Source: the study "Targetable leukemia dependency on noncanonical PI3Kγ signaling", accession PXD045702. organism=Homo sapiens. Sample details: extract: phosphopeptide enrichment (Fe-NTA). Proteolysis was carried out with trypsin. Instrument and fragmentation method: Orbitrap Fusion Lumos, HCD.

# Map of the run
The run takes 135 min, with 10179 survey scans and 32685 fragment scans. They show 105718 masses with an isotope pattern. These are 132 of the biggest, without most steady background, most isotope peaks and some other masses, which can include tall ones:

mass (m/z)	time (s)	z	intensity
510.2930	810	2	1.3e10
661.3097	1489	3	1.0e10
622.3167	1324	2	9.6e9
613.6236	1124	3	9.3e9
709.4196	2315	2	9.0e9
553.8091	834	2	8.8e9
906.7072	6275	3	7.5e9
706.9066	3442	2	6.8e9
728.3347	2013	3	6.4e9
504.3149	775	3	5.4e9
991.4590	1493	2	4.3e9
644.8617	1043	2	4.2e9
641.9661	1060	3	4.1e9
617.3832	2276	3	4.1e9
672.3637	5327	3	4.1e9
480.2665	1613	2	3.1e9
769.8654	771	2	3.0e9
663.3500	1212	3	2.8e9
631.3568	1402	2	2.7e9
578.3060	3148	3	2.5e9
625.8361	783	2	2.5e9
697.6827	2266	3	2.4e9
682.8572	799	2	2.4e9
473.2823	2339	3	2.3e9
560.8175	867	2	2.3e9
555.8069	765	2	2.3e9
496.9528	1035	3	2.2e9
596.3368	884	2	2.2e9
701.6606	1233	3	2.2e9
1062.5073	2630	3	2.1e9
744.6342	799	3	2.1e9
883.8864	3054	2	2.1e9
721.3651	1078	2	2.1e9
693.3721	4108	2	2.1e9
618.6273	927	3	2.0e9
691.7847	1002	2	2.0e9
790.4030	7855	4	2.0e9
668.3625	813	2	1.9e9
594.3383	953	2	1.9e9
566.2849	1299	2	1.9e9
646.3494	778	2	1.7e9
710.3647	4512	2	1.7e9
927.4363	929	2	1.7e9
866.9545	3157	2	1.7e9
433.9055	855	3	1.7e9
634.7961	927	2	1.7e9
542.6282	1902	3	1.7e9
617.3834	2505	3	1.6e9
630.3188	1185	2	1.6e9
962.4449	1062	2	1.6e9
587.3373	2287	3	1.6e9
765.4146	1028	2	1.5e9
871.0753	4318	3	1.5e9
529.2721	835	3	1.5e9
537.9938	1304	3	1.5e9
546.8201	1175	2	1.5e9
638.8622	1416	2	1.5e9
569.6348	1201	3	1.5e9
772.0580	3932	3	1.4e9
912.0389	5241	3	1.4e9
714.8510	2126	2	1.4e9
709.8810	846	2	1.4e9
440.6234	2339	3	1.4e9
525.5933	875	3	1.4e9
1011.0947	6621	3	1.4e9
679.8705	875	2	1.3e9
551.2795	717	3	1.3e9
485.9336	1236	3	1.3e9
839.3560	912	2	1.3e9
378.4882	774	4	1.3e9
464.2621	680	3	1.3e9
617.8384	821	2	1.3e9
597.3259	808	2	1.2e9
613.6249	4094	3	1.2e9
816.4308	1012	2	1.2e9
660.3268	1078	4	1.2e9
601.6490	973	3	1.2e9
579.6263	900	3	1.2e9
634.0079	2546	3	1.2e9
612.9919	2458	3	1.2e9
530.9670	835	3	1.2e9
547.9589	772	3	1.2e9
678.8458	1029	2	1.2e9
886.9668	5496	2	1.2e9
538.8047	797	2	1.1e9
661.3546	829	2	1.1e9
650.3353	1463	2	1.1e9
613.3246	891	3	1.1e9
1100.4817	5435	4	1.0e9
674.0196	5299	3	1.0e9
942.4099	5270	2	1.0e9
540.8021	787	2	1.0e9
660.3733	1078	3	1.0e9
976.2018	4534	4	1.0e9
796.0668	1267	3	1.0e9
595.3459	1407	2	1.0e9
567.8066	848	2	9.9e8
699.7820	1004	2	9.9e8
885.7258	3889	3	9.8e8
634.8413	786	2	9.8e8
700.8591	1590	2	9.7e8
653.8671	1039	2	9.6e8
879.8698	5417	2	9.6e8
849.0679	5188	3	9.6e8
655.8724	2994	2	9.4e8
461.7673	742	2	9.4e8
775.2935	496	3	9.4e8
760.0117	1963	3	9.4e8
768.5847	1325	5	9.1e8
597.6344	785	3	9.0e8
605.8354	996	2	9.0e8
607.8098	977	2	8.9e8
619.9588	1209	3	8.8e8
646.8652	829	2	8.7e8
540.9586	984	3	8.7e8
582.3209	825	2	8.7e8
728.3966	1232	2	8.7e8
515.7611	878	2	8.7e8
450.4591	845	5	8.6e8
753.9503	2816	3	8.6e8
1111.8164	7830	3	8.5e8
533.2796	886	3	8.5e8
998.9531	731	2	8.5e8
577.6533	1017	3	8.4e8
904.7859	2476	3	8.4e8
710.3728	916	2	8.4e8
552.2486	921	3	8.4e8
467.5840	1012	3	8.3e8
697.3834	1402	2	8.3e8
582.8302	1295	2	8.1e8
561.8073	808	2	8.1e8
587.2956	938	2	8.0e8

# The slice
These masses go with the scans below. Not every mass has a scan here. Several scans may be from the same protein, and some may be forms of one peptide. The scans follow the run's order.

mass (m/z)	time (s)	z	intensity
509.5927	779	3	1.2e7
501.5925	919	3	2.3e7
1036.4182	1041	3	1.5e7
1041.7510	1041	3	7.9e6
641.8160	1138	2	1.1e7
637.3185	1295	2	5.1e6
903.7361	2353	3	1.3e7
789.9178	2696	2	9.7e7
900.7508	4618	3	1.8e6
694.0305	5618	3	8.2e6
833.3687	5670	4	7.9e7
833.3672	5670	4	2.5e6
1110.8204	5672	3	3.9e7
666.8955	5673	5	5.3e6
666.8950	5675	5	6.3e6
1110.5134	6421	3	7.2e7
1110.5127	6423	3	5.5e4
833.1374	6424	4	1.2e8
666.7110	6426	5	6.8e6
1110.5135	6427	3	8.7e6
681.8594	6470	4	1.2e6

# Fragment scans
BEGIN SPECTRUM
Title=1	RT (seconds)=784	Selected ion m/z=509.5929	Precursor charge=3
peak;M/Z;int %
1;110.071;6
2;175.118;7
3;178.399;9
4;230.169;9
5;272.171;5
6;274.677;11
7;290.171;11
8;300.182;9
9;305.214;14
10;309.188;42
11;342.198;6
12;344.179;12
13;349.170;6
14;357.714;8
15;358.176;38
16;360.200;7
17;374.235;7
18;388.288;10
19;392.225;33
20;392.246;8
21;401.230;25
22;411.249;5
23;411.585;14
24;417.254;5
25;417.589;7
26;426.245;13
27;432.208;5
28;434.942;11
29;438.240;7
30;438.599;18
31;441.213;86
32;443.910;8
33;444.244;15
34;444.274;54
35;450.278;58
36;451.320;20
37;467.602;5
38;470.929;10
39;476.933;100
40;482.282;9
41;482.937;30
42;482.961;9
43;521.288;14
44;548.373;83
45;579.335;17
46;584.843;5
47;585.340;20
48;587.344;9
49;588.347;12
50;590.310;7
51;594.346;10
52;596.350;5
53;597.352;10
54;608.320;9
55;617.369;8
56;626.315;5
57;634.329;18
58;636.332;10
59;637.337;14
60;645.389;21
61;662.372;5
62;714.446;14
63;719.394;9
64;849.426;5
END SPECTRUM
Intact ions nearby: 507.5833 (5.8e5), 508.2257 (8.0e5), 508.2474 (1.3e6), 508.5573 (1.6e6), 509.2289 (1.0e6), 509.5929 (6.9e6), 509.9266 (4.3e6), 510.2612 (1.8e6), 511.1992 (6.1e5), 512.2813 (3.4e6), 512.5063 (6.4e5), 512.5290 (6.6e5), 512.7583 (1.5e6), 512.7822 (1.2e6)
Annotated peaks: y1 +K[TMTpro] 451.320, y2 +P 548.373, b1 +[TMTpro]-S 392.246, b2^2 +R 274.677, b3^2 +S[Phospho] 358.176, y4-98 714.446, b3-98 617.369, b3-98^2 309.188, b3-18^2 349.170, b4-98^2 357.714, b5-98^2 441.213, precursor-98^3 476.933, whole tag 305.214
Sequence: [TMTpro]-SRS[Phospho]PS[Phospho]PK[TMTpro] - 99%
Protein: Serine/arginine-rich splicing factor 7 (SRSF7, Q16629) (or a close relative)

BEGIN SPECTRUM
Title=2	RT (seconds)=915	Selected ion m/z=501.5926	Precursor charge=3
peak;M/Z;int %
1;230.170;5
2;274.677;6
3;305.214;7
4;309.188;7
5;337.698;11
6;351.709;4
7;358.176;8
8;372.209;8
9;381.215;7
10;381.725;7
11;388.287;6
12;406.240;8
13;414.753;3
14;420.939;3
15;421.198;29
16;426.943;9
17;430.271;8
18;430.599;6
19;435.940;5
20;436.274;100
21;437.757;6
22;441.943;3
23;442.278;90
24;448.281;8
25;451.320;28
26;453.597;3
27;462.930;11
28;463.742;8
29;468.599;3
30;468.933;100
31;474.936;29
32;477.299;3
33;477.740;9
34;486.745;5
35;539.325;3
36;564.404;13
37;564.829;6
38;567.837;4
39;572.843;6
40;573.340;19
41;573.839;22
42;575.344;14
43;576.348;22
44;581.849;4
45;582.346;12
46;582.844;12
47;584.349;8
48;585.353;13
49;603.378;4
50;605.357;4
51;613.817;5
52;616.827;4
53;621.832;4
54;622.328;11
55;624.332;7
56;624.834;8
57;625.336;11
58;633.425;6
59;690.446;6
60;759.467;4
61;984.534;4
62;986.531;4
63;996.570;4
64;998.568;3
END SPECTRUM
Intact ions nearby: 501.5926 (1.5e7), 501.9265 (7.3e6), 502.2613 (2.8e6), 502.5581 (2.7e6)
Annotated peaks: y1 +K[TMTpro] 451.320, y2 +I 564.404, b2^2 +[TMTpro]-SR 274.677, b3^2 +S[Phospho] 358.176, y3-98 633.425, y4-98 690.446, b3-98^2 309.188, b4-98^2 337.698, b5-98^2 421.198, b6-98^2 477.740, precursor-98^3 468.933, whole tag 305.214
Sequence: [TMTpro]-SRS[Phospho]GS[Phospho]IK[TMTpro] - 75% or [TMTpro]-S[Phospho]RSGS[Phospho]IK[TMTpro] - 20%
The site of the modification is ambiguous.
Protein: Serine/arginine-rich splicing factor 7 (SRSF7, Q16629)

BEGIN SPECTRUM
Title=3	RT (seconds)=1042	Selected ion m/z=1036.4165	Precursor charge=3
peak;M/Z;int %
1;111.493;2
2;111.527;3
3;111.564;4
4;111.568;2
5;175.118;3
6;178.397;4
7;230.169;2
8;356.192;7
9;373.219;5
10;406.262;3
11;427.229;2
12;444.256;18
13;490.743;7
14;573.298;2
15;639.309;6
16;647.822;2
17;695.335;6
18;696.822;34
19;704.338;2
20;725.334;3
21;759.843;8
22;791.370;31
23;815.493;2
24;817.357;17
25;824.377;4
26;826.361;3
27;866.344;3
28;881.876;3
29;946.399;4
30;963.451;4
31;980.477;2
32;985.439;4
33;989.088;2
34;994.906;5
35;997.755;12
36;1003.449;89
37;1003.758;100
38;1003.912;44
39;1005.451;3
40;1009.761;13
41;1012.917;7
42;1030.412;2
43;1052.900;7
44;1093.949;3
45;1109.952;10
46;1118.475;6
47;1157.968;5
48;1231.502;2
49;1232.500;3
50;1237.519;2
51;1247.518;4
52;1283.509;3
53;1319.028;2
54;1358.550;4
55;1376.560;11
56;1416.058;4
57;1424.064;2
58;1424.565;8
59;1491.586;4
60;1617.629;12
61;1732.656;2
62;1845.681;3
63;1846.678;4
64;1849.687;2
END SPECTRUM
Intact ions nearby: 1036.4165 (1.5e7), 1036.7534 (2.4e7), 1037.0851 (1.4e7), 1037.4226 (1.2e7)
Annotated peaks: y1 +R 175.118, y3 +PT 373.219, y4 +A 444.256, y5 +E 573.298, y6 +M 704.338, y7 +S 791.370, y9 +PD 1003.449, y10 +D 1118.475, y11 +E 1247.518, y12 +E 1376.560, y13 +D 1491.586, b1 +[TMTpro]-T 406.262, b3 +C[Carbamidomethyl]E 695.335, b4 +E 824.377, b5 +R 980.477, b5^2 490.743, b8^2 +PAE 639.309, b9^2 +D 696.822, b10^2 +G 725.334, b12^2 +S[Phospho]D 866.344, b15^2 +EED 1052.900, y3-17 356.192, y4-17 427.229, y9-18 985.439, y12-18 1358.550, y15-98 1617.629, y16-98 1732.656, y21-98^2 1157.968, b5-17 963.451, b11-98^2 759.843, b12-98^2 817.357, b13-98^2 881.876, b14-98^2 946.399, b15-98^2 1003.912, b17-98^2 1109.952, b20-98^2 1283.509, b21-98^2 1319.028, precursor-98^3 1003.758, precursor-18^3 1030.412
Sequence: [TMTpro]-TC[Carbamidomethyl]EERPAEDGS[Phospho]DEEDPDSMEAPTR - 99%
Protein: WD repeat-containing protein 55 (WDR55, Q9H6Y2)

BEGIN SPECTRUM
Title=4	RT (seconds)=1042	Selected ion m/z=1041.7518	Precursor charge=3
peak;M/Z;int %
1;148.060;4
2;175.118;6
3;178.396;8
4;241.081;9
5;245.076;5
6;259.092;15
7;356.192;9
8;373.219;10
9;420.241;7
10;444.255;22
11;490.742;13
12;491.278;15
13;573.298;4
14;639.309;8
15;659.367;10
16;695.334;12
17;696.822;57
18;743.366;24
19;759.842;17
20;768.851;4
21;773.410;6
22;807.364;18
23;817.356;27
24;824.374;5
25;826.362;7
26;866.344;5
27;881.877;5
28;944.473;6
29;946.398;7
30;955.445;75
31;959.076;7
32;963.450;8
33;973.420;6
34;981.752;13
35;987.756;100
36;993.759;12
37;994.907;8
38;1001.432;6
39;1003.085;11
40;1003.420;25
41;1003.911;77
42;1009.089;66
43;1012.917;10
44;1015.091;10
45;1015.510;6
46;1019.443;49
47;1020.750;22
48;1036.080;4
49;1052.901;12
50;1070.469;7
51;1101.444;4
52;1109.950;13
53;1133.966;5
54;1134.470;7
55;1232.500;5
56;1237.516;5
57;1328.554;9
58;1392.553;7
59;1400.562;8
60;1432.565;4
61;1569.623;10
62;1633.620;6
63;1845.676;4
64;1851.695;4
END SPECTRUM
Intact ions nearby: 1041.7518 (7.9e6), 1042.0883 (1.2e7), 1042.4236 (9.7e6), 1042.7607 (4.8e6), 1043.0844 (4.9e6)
Relative to scan 3, the neutral mass is about 16.01 Da heavier. Shared peaks include scan 3's b8^2, b9^2, b12^2, b15^2, y1, y3, y4 and y5. Moved by the same mass: that scan's y7 to 807.364, y9 to 1019.443, y10 to 1134.470, y12 to 1392.553.
Annotated peaks: y1 +R 175.118, y3 +PT 373.219, y4 +A 444.255, y5 +E 573.298, y7 +SM[Oxidation] 807.364, y9 +PD 1019.443, y10 +D 1134.470, y12 +EE 1392.553, b3 +[TMTpro]-TC[Carbamidomethyl]E 695.334, b4 +E 824.374, b5^2 +R 490.742, b8^2 +PAE 639.309, b9^2 +D 696.822, b12^2 +GS[Phospho]D 866.344, b15^2 +EED 1052.901, y3-17 356.192, y7-64 743.366, y9-64 955.445, y9-18 1001.432, y10-64 1070.469, y12-64 1328.554, y15-98 1633.620, b5-17 963.450, b11-98^2 759.842, b12-98^2 817.356, b13-98^2 881.877, b14-98^2 946.398, b15-98^2 1003.911, b17-98^2 1109.950, precursor-98^3 1009.089, precursor-17^3 1036.080, internal-EE-18 241.081, internal-ED 245.076, internal-EE 259.092
Sequence: [TMTpro]-TC[Carbamidomethyl]EERPAEDGS[Phospho]DEEDPDSM[Oxidation]EAPTR - 99%
Protein: WD repeat-containing protein 55 (WDR55, Q9H6Y2)

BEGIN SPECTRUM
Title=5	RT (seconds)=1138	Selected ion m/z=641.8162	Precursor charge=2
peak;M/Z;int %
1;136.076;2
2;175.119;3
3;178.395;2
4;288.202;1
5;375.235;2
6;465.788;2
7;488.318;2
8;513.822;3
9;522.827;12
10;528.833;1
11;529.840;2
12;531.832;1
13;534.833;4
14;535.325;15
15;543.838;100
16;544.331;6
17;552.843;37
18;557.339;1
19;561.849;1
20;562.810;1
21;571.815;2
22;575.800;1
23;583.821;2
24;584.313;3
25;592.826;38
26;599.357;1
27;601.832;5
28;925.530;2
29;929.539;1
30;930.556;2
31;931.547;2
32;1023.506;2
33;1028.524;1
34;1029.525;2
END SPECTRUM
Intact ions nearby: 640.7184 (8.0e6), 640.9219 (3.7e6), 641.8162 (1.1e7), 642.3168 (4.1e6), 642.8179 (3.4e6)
Annotated peaks: y1 +R 175.119, y2 +L 288.202, y3 +S 375.235, y4 +I 488.318, y5-98 557.339, precursor-98^2 592.826
Sequence: [TMTpro]-S[Phospho]RS[Phospho]ISLR - 90%
Protein: Serine/arginine-rich splicing factor 7 (SRSF7, Q16629)

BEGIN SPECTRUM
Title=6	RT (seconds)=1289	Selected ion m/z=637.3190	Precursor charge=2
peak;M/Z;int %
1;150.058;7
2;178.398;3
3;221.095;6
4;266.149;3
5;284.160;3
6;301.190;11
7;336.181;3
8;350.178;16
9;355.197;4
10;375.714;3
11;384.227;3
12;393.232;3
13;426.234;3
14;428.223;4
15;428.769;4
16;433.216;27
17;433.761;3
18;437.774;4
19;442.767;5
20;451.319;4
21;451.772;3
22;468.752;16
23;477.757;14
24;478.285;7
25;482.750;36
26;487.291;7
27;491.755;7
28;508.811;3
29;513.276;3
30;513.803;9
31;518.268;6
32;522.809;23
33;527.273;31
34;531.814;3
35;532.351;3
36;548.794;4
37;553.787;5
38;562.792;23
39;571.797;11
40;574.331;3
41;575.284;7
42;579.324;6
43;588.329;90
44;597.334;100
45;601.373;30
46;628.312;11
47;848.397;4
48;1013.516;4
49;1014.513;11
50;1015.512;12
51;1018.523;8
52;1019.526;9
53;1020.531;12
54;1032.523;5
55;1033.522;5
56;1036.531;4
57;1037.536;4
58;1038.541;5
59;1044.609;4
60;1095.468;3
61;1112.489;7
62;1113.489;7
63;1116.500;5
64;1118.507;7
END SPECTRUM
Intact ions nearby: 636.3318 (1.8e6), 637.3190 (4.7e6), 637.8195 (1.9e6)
Annotated peaks: none made
Sequence: no peptide assigned

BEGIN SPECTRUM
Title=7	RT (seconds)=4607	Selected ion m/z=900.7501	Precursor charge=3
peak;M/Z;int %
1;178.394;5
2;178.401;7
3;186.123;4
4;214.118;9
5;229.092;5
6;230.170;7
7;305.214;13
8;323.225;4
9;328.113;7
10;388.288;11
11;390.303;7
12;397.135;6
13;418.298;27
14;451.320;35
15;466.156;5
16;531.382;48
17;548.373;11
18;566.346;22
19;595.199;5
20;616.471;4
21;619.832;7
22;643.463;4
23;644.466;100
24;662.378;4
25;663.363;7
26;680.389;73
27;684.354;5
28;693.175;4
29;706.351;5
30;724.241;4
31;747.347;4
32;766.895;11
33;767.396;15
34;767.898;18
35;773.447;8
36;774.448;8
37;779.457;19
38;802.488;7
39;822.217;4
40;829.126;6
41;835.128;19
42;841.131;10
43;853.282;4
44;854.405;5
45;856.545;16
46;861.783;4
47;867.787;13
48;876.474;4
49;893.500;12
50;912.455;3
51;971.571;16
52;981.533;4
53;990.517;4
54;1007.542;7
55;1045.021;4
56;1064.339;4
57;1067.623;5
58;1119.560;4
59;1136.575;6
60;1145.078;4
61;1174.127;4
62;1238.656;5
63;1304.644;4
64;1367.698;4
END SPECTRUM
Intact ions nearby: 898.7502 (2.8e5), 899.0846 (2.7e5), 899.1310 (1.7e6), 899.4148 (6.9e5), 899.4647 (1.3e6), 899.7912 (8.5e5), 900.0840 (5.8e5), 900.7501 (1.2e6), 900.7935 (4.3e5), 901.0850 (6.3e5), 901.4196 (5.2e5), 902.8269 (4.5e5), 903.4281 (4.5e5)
Annotated peaks: y1 +K[TMTpro] 451.320, y2 +D 566.346, y3 +N 680.389, y4 +V 779.457, y5 +N 893.500, y6 +N 1007.542, y7 +E 1136.575, b1 +[TMTpro]-I 418.298, b2 +I 531.382, b3 +L 644.466, b5 +PD 856.545, b6 +D 971.571, y3-18 662.378, y3-17 663.363, y5-17 876.474, y6-17 990.517, y7-17 1119.560, a1 390.303, a3 616.471, internal-NV-28 186.123, internal-NV 214.118, internal-NN 229.092, internal-PDD 328.113, whole tag 305.214
Sequence: [TMTpro]-IILPDDS[Phospho]S[Phospho]EEENNVNDK[TMTpro] at M+1 - 99%
Protein: Fanconi anemia group M protein (FANCM, Q8IYD8)

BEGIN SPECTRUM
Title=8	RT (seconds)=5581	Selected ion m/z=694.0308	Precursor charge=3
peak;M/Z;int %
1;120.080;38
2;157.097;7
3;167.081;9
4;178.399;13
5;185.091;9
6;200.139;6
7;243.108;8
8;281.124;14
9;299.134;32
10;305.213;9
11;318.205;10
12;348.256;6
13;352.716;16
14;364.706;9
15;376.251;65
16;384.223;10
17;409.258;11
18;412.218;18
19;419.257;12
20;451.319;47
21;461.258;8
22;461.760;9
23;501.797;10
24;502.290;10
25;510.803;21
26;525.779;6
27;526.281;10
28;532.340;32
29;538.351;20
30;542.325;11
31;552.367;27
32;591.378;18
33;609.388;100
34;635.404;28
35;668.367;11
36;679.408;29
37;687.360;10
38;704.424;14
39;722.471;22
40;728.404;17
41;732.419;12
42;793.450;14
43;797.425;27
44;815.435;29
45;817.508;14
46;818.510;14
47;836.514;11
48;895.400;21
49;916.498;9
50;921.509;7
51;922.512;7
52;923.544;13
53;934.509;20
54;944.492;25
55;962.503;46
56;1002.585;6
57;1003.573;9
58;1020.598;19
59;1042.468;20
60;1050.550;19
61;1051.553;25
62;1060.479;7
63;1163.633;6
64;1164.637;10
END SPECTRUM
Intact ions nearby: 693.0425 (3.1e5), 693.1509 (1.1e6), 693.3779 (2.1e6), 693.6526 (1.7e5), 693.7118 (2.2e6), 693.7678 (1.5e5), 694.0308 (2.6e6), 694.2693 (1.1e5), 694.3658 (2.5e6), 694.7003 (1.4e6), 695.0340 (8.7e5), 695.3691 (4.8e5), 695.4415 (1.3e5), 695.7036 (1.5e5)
Annotated peaks: y1 +K[TMTpro] 451.319, y2 +T 552.367, y3 +G 609.388, y4 +L 722.471, y5 +N 836.514, y6 +S 923.544, y7 +P 1020.598, y7^2 510.803, b1 +[TMTpro]-A 376.251, b6 1060.479, y3-18 591.378, y5-18 818.510, y7-18 1002.585, y7-17 1003.573, y7-18^2 501.797, y7-17^2 502.290, b3-98 542.325, b4-98 728.404, b5-98 815.435, b5-18 895.400, b6-98 962.503, b6-18 1042.468, a1 348.256, internal-PS-28 157.097, internal-PS-18 167.081, internal-PS 185.091, internal-PSN-18 281.124, internal-PSN 299.134, internal-PSNL 412.218, imm F 120.080, whole tag 305.213
Sequence: [TMTpro]-APS[Phospho]WSFPSNLGTK[TMTpro] - 99%
Protein: Diphthine methyltransferase (DPH7, Q9BTV6)

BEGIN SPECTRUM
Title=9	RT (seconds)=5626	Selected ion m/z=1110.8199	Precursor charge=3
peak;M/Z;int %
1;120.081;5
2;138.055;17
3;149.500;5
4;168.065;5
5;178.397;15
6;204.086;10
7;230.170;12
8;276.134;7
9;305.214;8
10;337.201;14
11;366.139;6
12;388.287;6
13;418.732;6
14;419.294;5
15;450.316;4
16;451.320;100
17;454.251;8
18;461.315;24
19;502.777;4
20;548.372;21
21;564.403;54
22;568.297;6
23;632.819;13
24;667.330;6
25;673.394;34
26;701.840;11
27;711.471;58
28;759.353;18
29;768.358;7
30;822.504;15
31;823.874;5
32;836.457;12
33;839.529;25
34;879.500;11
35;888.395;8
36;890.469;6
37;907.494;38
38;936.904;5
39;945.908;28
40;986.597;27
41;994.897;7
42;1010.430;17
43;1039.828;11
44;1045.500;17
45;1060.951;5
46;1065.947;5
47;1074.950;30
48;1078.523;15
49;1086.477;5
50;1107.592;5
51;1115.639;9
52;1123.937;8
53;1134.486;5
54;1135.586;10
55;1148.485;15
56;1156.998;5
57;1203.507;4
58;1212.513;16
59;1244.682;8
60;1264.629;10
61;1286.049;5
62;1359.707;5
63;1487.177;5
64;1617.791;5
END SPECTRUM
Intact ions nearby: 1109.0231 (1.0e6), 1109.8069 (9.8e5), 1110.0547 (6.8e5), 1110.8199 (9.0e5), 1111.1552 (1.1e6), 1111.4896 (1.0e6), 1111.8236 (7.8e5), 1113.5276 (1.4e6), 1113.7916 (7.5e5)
Annotated peaks: y1 +K[TMTpro] 451.320, y2 +I 564.403, y3 +F 711.471, y4 +Q 839.529, y5 +F 986.597, y6 +E 1115.639, y7 +E 1244.682, y8 +D 1359.707, y10 +EE 1617.791, b1 +[TMTpro]-R 461.315, b3 +PD 673.394, b3^2 337.201, b4 +Y 836.457, b4^2 418.732, b5 +A 907.494, b5^2 454.251, b6^2 +P 502.777, b7 +M 1135.586, b7^2 568.297, b8 +E 1264.629, b8^2 632.819, y4-17 822.504, b5-17 890.469, b9-98^2 667.330, b14-98^2 994.897, b16-98^2 1123.937, a5 879.500, a7 1107.592, internal-FQ 276.134, imm F 120.081, whole tag 305.214
Sequence: [TMTpro]-RPDYAPMES[Phospho]S[Phospho]DEEDEEFQFIK[TMTpro] - 99%
Protein: Microfibrillar-associated protein 1 (MFAP1, P55081)

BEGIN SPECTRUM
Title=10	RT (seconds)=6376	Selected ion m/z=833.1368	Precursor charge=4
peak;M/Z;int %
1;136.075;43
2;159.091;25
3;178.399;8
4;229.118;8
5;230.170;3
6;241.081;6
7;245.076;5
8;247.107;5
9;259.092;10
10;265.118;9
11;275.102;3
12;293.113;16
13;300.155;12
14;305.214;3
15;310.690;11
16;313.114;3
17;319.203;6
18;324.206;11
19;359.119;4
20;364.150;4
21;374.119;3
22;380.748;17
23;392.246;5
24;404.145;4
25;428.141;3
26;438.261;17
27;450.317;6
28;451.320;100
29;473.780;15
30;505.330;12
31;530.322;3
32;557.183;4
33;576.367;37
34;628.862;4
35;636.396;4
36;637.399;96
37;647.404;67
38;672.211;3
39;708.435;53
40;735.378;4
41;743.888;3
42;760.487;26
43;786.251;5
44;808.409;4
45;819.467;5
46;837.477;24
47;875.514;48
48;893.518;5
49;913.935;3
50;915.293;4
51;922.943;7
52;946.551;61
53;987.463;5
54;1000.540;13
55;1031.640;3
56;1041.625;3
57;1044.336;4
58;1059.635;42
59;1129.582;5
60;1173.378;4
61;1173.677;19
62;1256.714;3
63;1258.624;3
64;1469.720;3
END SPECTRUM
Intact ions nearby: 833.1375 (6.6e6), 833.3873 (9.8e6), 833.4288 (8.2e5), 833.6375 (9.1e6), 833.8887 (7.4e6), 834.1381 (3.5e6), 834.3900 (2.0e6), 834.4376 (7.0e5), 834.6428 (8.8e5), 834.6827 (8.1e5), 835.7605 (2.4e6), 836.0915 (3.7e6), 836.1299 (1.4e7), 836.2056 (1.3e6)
Annotated peaks: y1 +K[TMTpro] 451.320, y2 +W 637.399, y2^2 319.203, y3 +A 708.435, y4 +E 837.477, y5 +Y 1000.540, y6 +E 1129.582, y7 +E 1258.624, b1 +[TMTpro]-S 392.246, b2 +L 505.330, b3 +A 576.367, b4 +A 647.404, b5 +L 760.487, b6 +D 875.514, b7 +A 946.551, b8 +L 1059.635, b9 +N 1173.677, b11 +T[Phospho]D 1469.720, y2-17^2 310.690, y4-18 819.467, b8-18 1041.625, b10-98 1256.714, a8 1031.640, internal-LD 229.118, internal-EE-18 241.081, internal-DE 245.076, internal-EE 259.092, internal-EY-28 265.118, internal-EY-18 275.102, internal-EY 293.113, internal-ALD 300.155, internal-DEN 359.119, internal-YEA 364.150, internal-DEE 374.119, imm Y 136.075, imm W 159.091, whole tag 305.214
Sequence: [TMTpro]-SLAALDALNT[Phospho]DDENDEEEYEAWK[TMTpro] - 99%
Protein: Microfibrillar-associated protein 1 (MFAP1, P55081)

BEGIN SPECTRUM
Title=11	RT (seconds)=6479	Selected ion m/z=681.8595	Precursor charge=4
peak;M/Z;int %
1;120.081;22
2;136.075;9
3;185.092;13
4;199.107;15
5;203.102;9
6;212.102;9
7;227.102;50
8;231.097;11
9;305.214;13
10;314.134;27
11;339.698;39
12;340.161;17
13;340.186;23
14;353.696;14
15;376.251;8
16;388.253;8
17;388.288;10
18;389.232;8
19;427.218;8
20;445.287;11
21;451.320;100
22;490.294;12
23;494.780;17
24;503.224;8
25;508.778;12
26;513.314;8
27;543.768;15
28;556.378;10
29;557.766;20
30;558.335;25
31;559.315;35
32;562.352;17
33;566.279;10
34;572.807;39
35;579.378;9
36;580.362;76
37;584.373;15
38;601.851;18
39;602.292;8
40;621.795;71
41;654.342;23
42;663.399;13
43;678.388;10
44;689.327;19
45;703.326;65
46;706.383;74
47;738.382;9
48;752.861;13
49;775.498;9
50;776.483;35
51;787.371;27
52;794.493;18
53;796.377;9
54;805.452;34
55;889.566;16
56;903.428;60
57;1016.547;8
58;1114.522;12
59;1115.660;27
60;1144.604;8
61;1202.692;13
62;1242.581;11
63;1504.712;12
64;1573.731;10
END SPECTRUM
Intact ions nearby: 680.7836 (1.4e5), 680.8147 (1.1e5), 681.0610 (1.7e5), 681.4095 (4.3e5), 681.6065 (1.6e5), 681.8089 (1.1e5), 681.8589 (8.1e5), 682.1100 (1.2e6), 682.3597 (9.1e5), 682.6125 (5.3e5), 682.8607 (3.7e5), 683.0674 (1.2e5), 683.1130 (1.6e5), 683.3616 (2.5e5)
Annotated peaks: y1 +K[TMTpro] 451.320, y2 +Q 579.378, y4 +PV 775.498, y4^2 388.253, y2-17 562.352, imm F 120.081, imm Y 136.075, whole tag 305.214
Sequence: [TMTpro]-NEELLSPGYSQFS[Phospho]LPVQK[TMTpro] - 20% or [TMTpro]-NEELLS[Phospho]PGYSQFSLPVQK[TMTpro] - 15% or [TMTpro]-NEELLSPGYS[Phospho]QFSLPVQK[TMTpro] - 15% or [TMTpro]-NEELLSPGY[Phospho]SQFSLPVQK[TMTpro] - 10% or none of these - 40%
The site of the modification is ambiguous.
Protein: Fanconi anemia group M protein (FANCM, Q8IYD8), if the peptide is right

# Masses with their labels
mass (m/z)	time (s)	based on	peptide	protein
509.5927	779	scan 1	[TMTpro]-SRS[Phospho]PS[Phospho]PK[TMTpro]	SRSF7 (or a close relative)
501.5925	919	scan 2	[TMTpro]-SRS[Phospho]GS[Phospho]IK[TMTpro] (site uncertain)	SRSF7
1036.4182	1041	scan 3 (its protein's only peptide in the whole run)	[TMTpro]-TC[Carbamidomethyl]EERPAEDGS[Phospho]DEEDPDSMEAPTR	WDR55 (rests on one peptide)
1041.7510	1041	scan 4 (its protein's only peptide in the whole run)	[TMTpro]-TC[Carbamidomethyl]EERPAEDGS[Phospho]DEEDPDSM[Oxidation]EAPTR	WDR55 (rests on one peptide)
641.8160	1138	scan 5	[TMTpro]-S[Phospho]RS[Phospho]ISLR	SRSF7
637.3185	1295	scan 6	not assigned	-
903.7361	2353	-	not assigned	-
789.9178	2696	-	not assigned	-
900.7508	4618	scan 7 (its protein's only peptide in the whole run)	[TMTpro]-IILPDDS[Phospho]S[Phospho]EEENNVNDK[TMTpro] at M+1	FANCM (rests on one peptide)
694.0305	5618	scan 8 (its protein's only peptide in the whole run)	[TMTpro]-APS[Phospho]WSFPSNLGTK[TMTpro]	DPH7 (rests on one peptide)
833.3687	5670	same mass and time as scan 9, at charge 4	[TMTpro]-RPDYAPMES[Phospho]S[Phospho]DEEDEEFQFIK[TMTpro]	MFAP1
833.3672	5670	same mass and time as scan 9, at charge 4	[TMTpro]-RPDYAPMES[Phospho]S[Phospho]DEEDEEFQFIK[TMTpro]	MFAP1
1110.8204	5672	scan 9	[TMTpro]-RPDYAPMES[Phospho]S[Phospho]DEEDEEFQFIK[TMTpro]	MFAP1
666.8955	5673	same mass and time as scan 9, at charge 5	[TMTpro]-RPDYAPMES[Phospho]S[Phospho]DEEDEEFQFIK[TMTpro]	MFAP1
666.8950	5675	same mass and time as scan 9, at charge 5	[TMTpro]-RPDYAPMES[Phospho]S[Phospho]DEEDEEFQFIK[TMTpro]	MFAP1
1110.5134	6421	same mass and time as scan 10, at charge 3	[TMTpro]-SLAALDALNT[Phospho]DDENDEEEYEAWK[TMTpro]	MFAP1
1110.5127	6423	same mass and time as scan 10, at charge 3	[TMTpro]-SLAALDALNT[Phospho]DDENDEEEYEAWK[TMTpro]	MFAP1
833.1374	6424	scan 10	[TMTpro]-SLAALDALNT[Phospho]DDENDEEEYEAWK[TMTpro]	MFAP1
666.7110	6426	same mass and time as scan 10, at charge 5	[TMTpro]-SLAALDALNT[Phospho]DDENDEEEYEAWK[TMTpro]	MFAP1
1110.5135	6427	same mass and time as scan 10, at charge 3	[TMTpro]-SLAALDALNT[Phospho]DDENDEEEYEAWK[TMTpro]	MFAP1
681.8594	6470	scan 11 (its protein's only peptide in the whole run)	[TMTpro]-NEELLSPGYSQFS[Phospho]LPVQK[TMTpro] (only a guess)	FANCM, if the peptide is right (rests on one peptide)

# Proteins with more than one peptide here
- Scans 1, 2 and 5: 3 peptides of Serine/arginine-rich splicing factor 7 (SRSF7, Q16629). These scans cover residues 163-169, 179-185 and 213-219 of its 238 residues. 1 of the peptides could also come from a close relative.
- Scans 9 and 10: 2 peptides of Microfibrillar-associated protein 1 (MFAP1, P55081). These scans cover residues 44-64 and 258-280 of its 439 residues.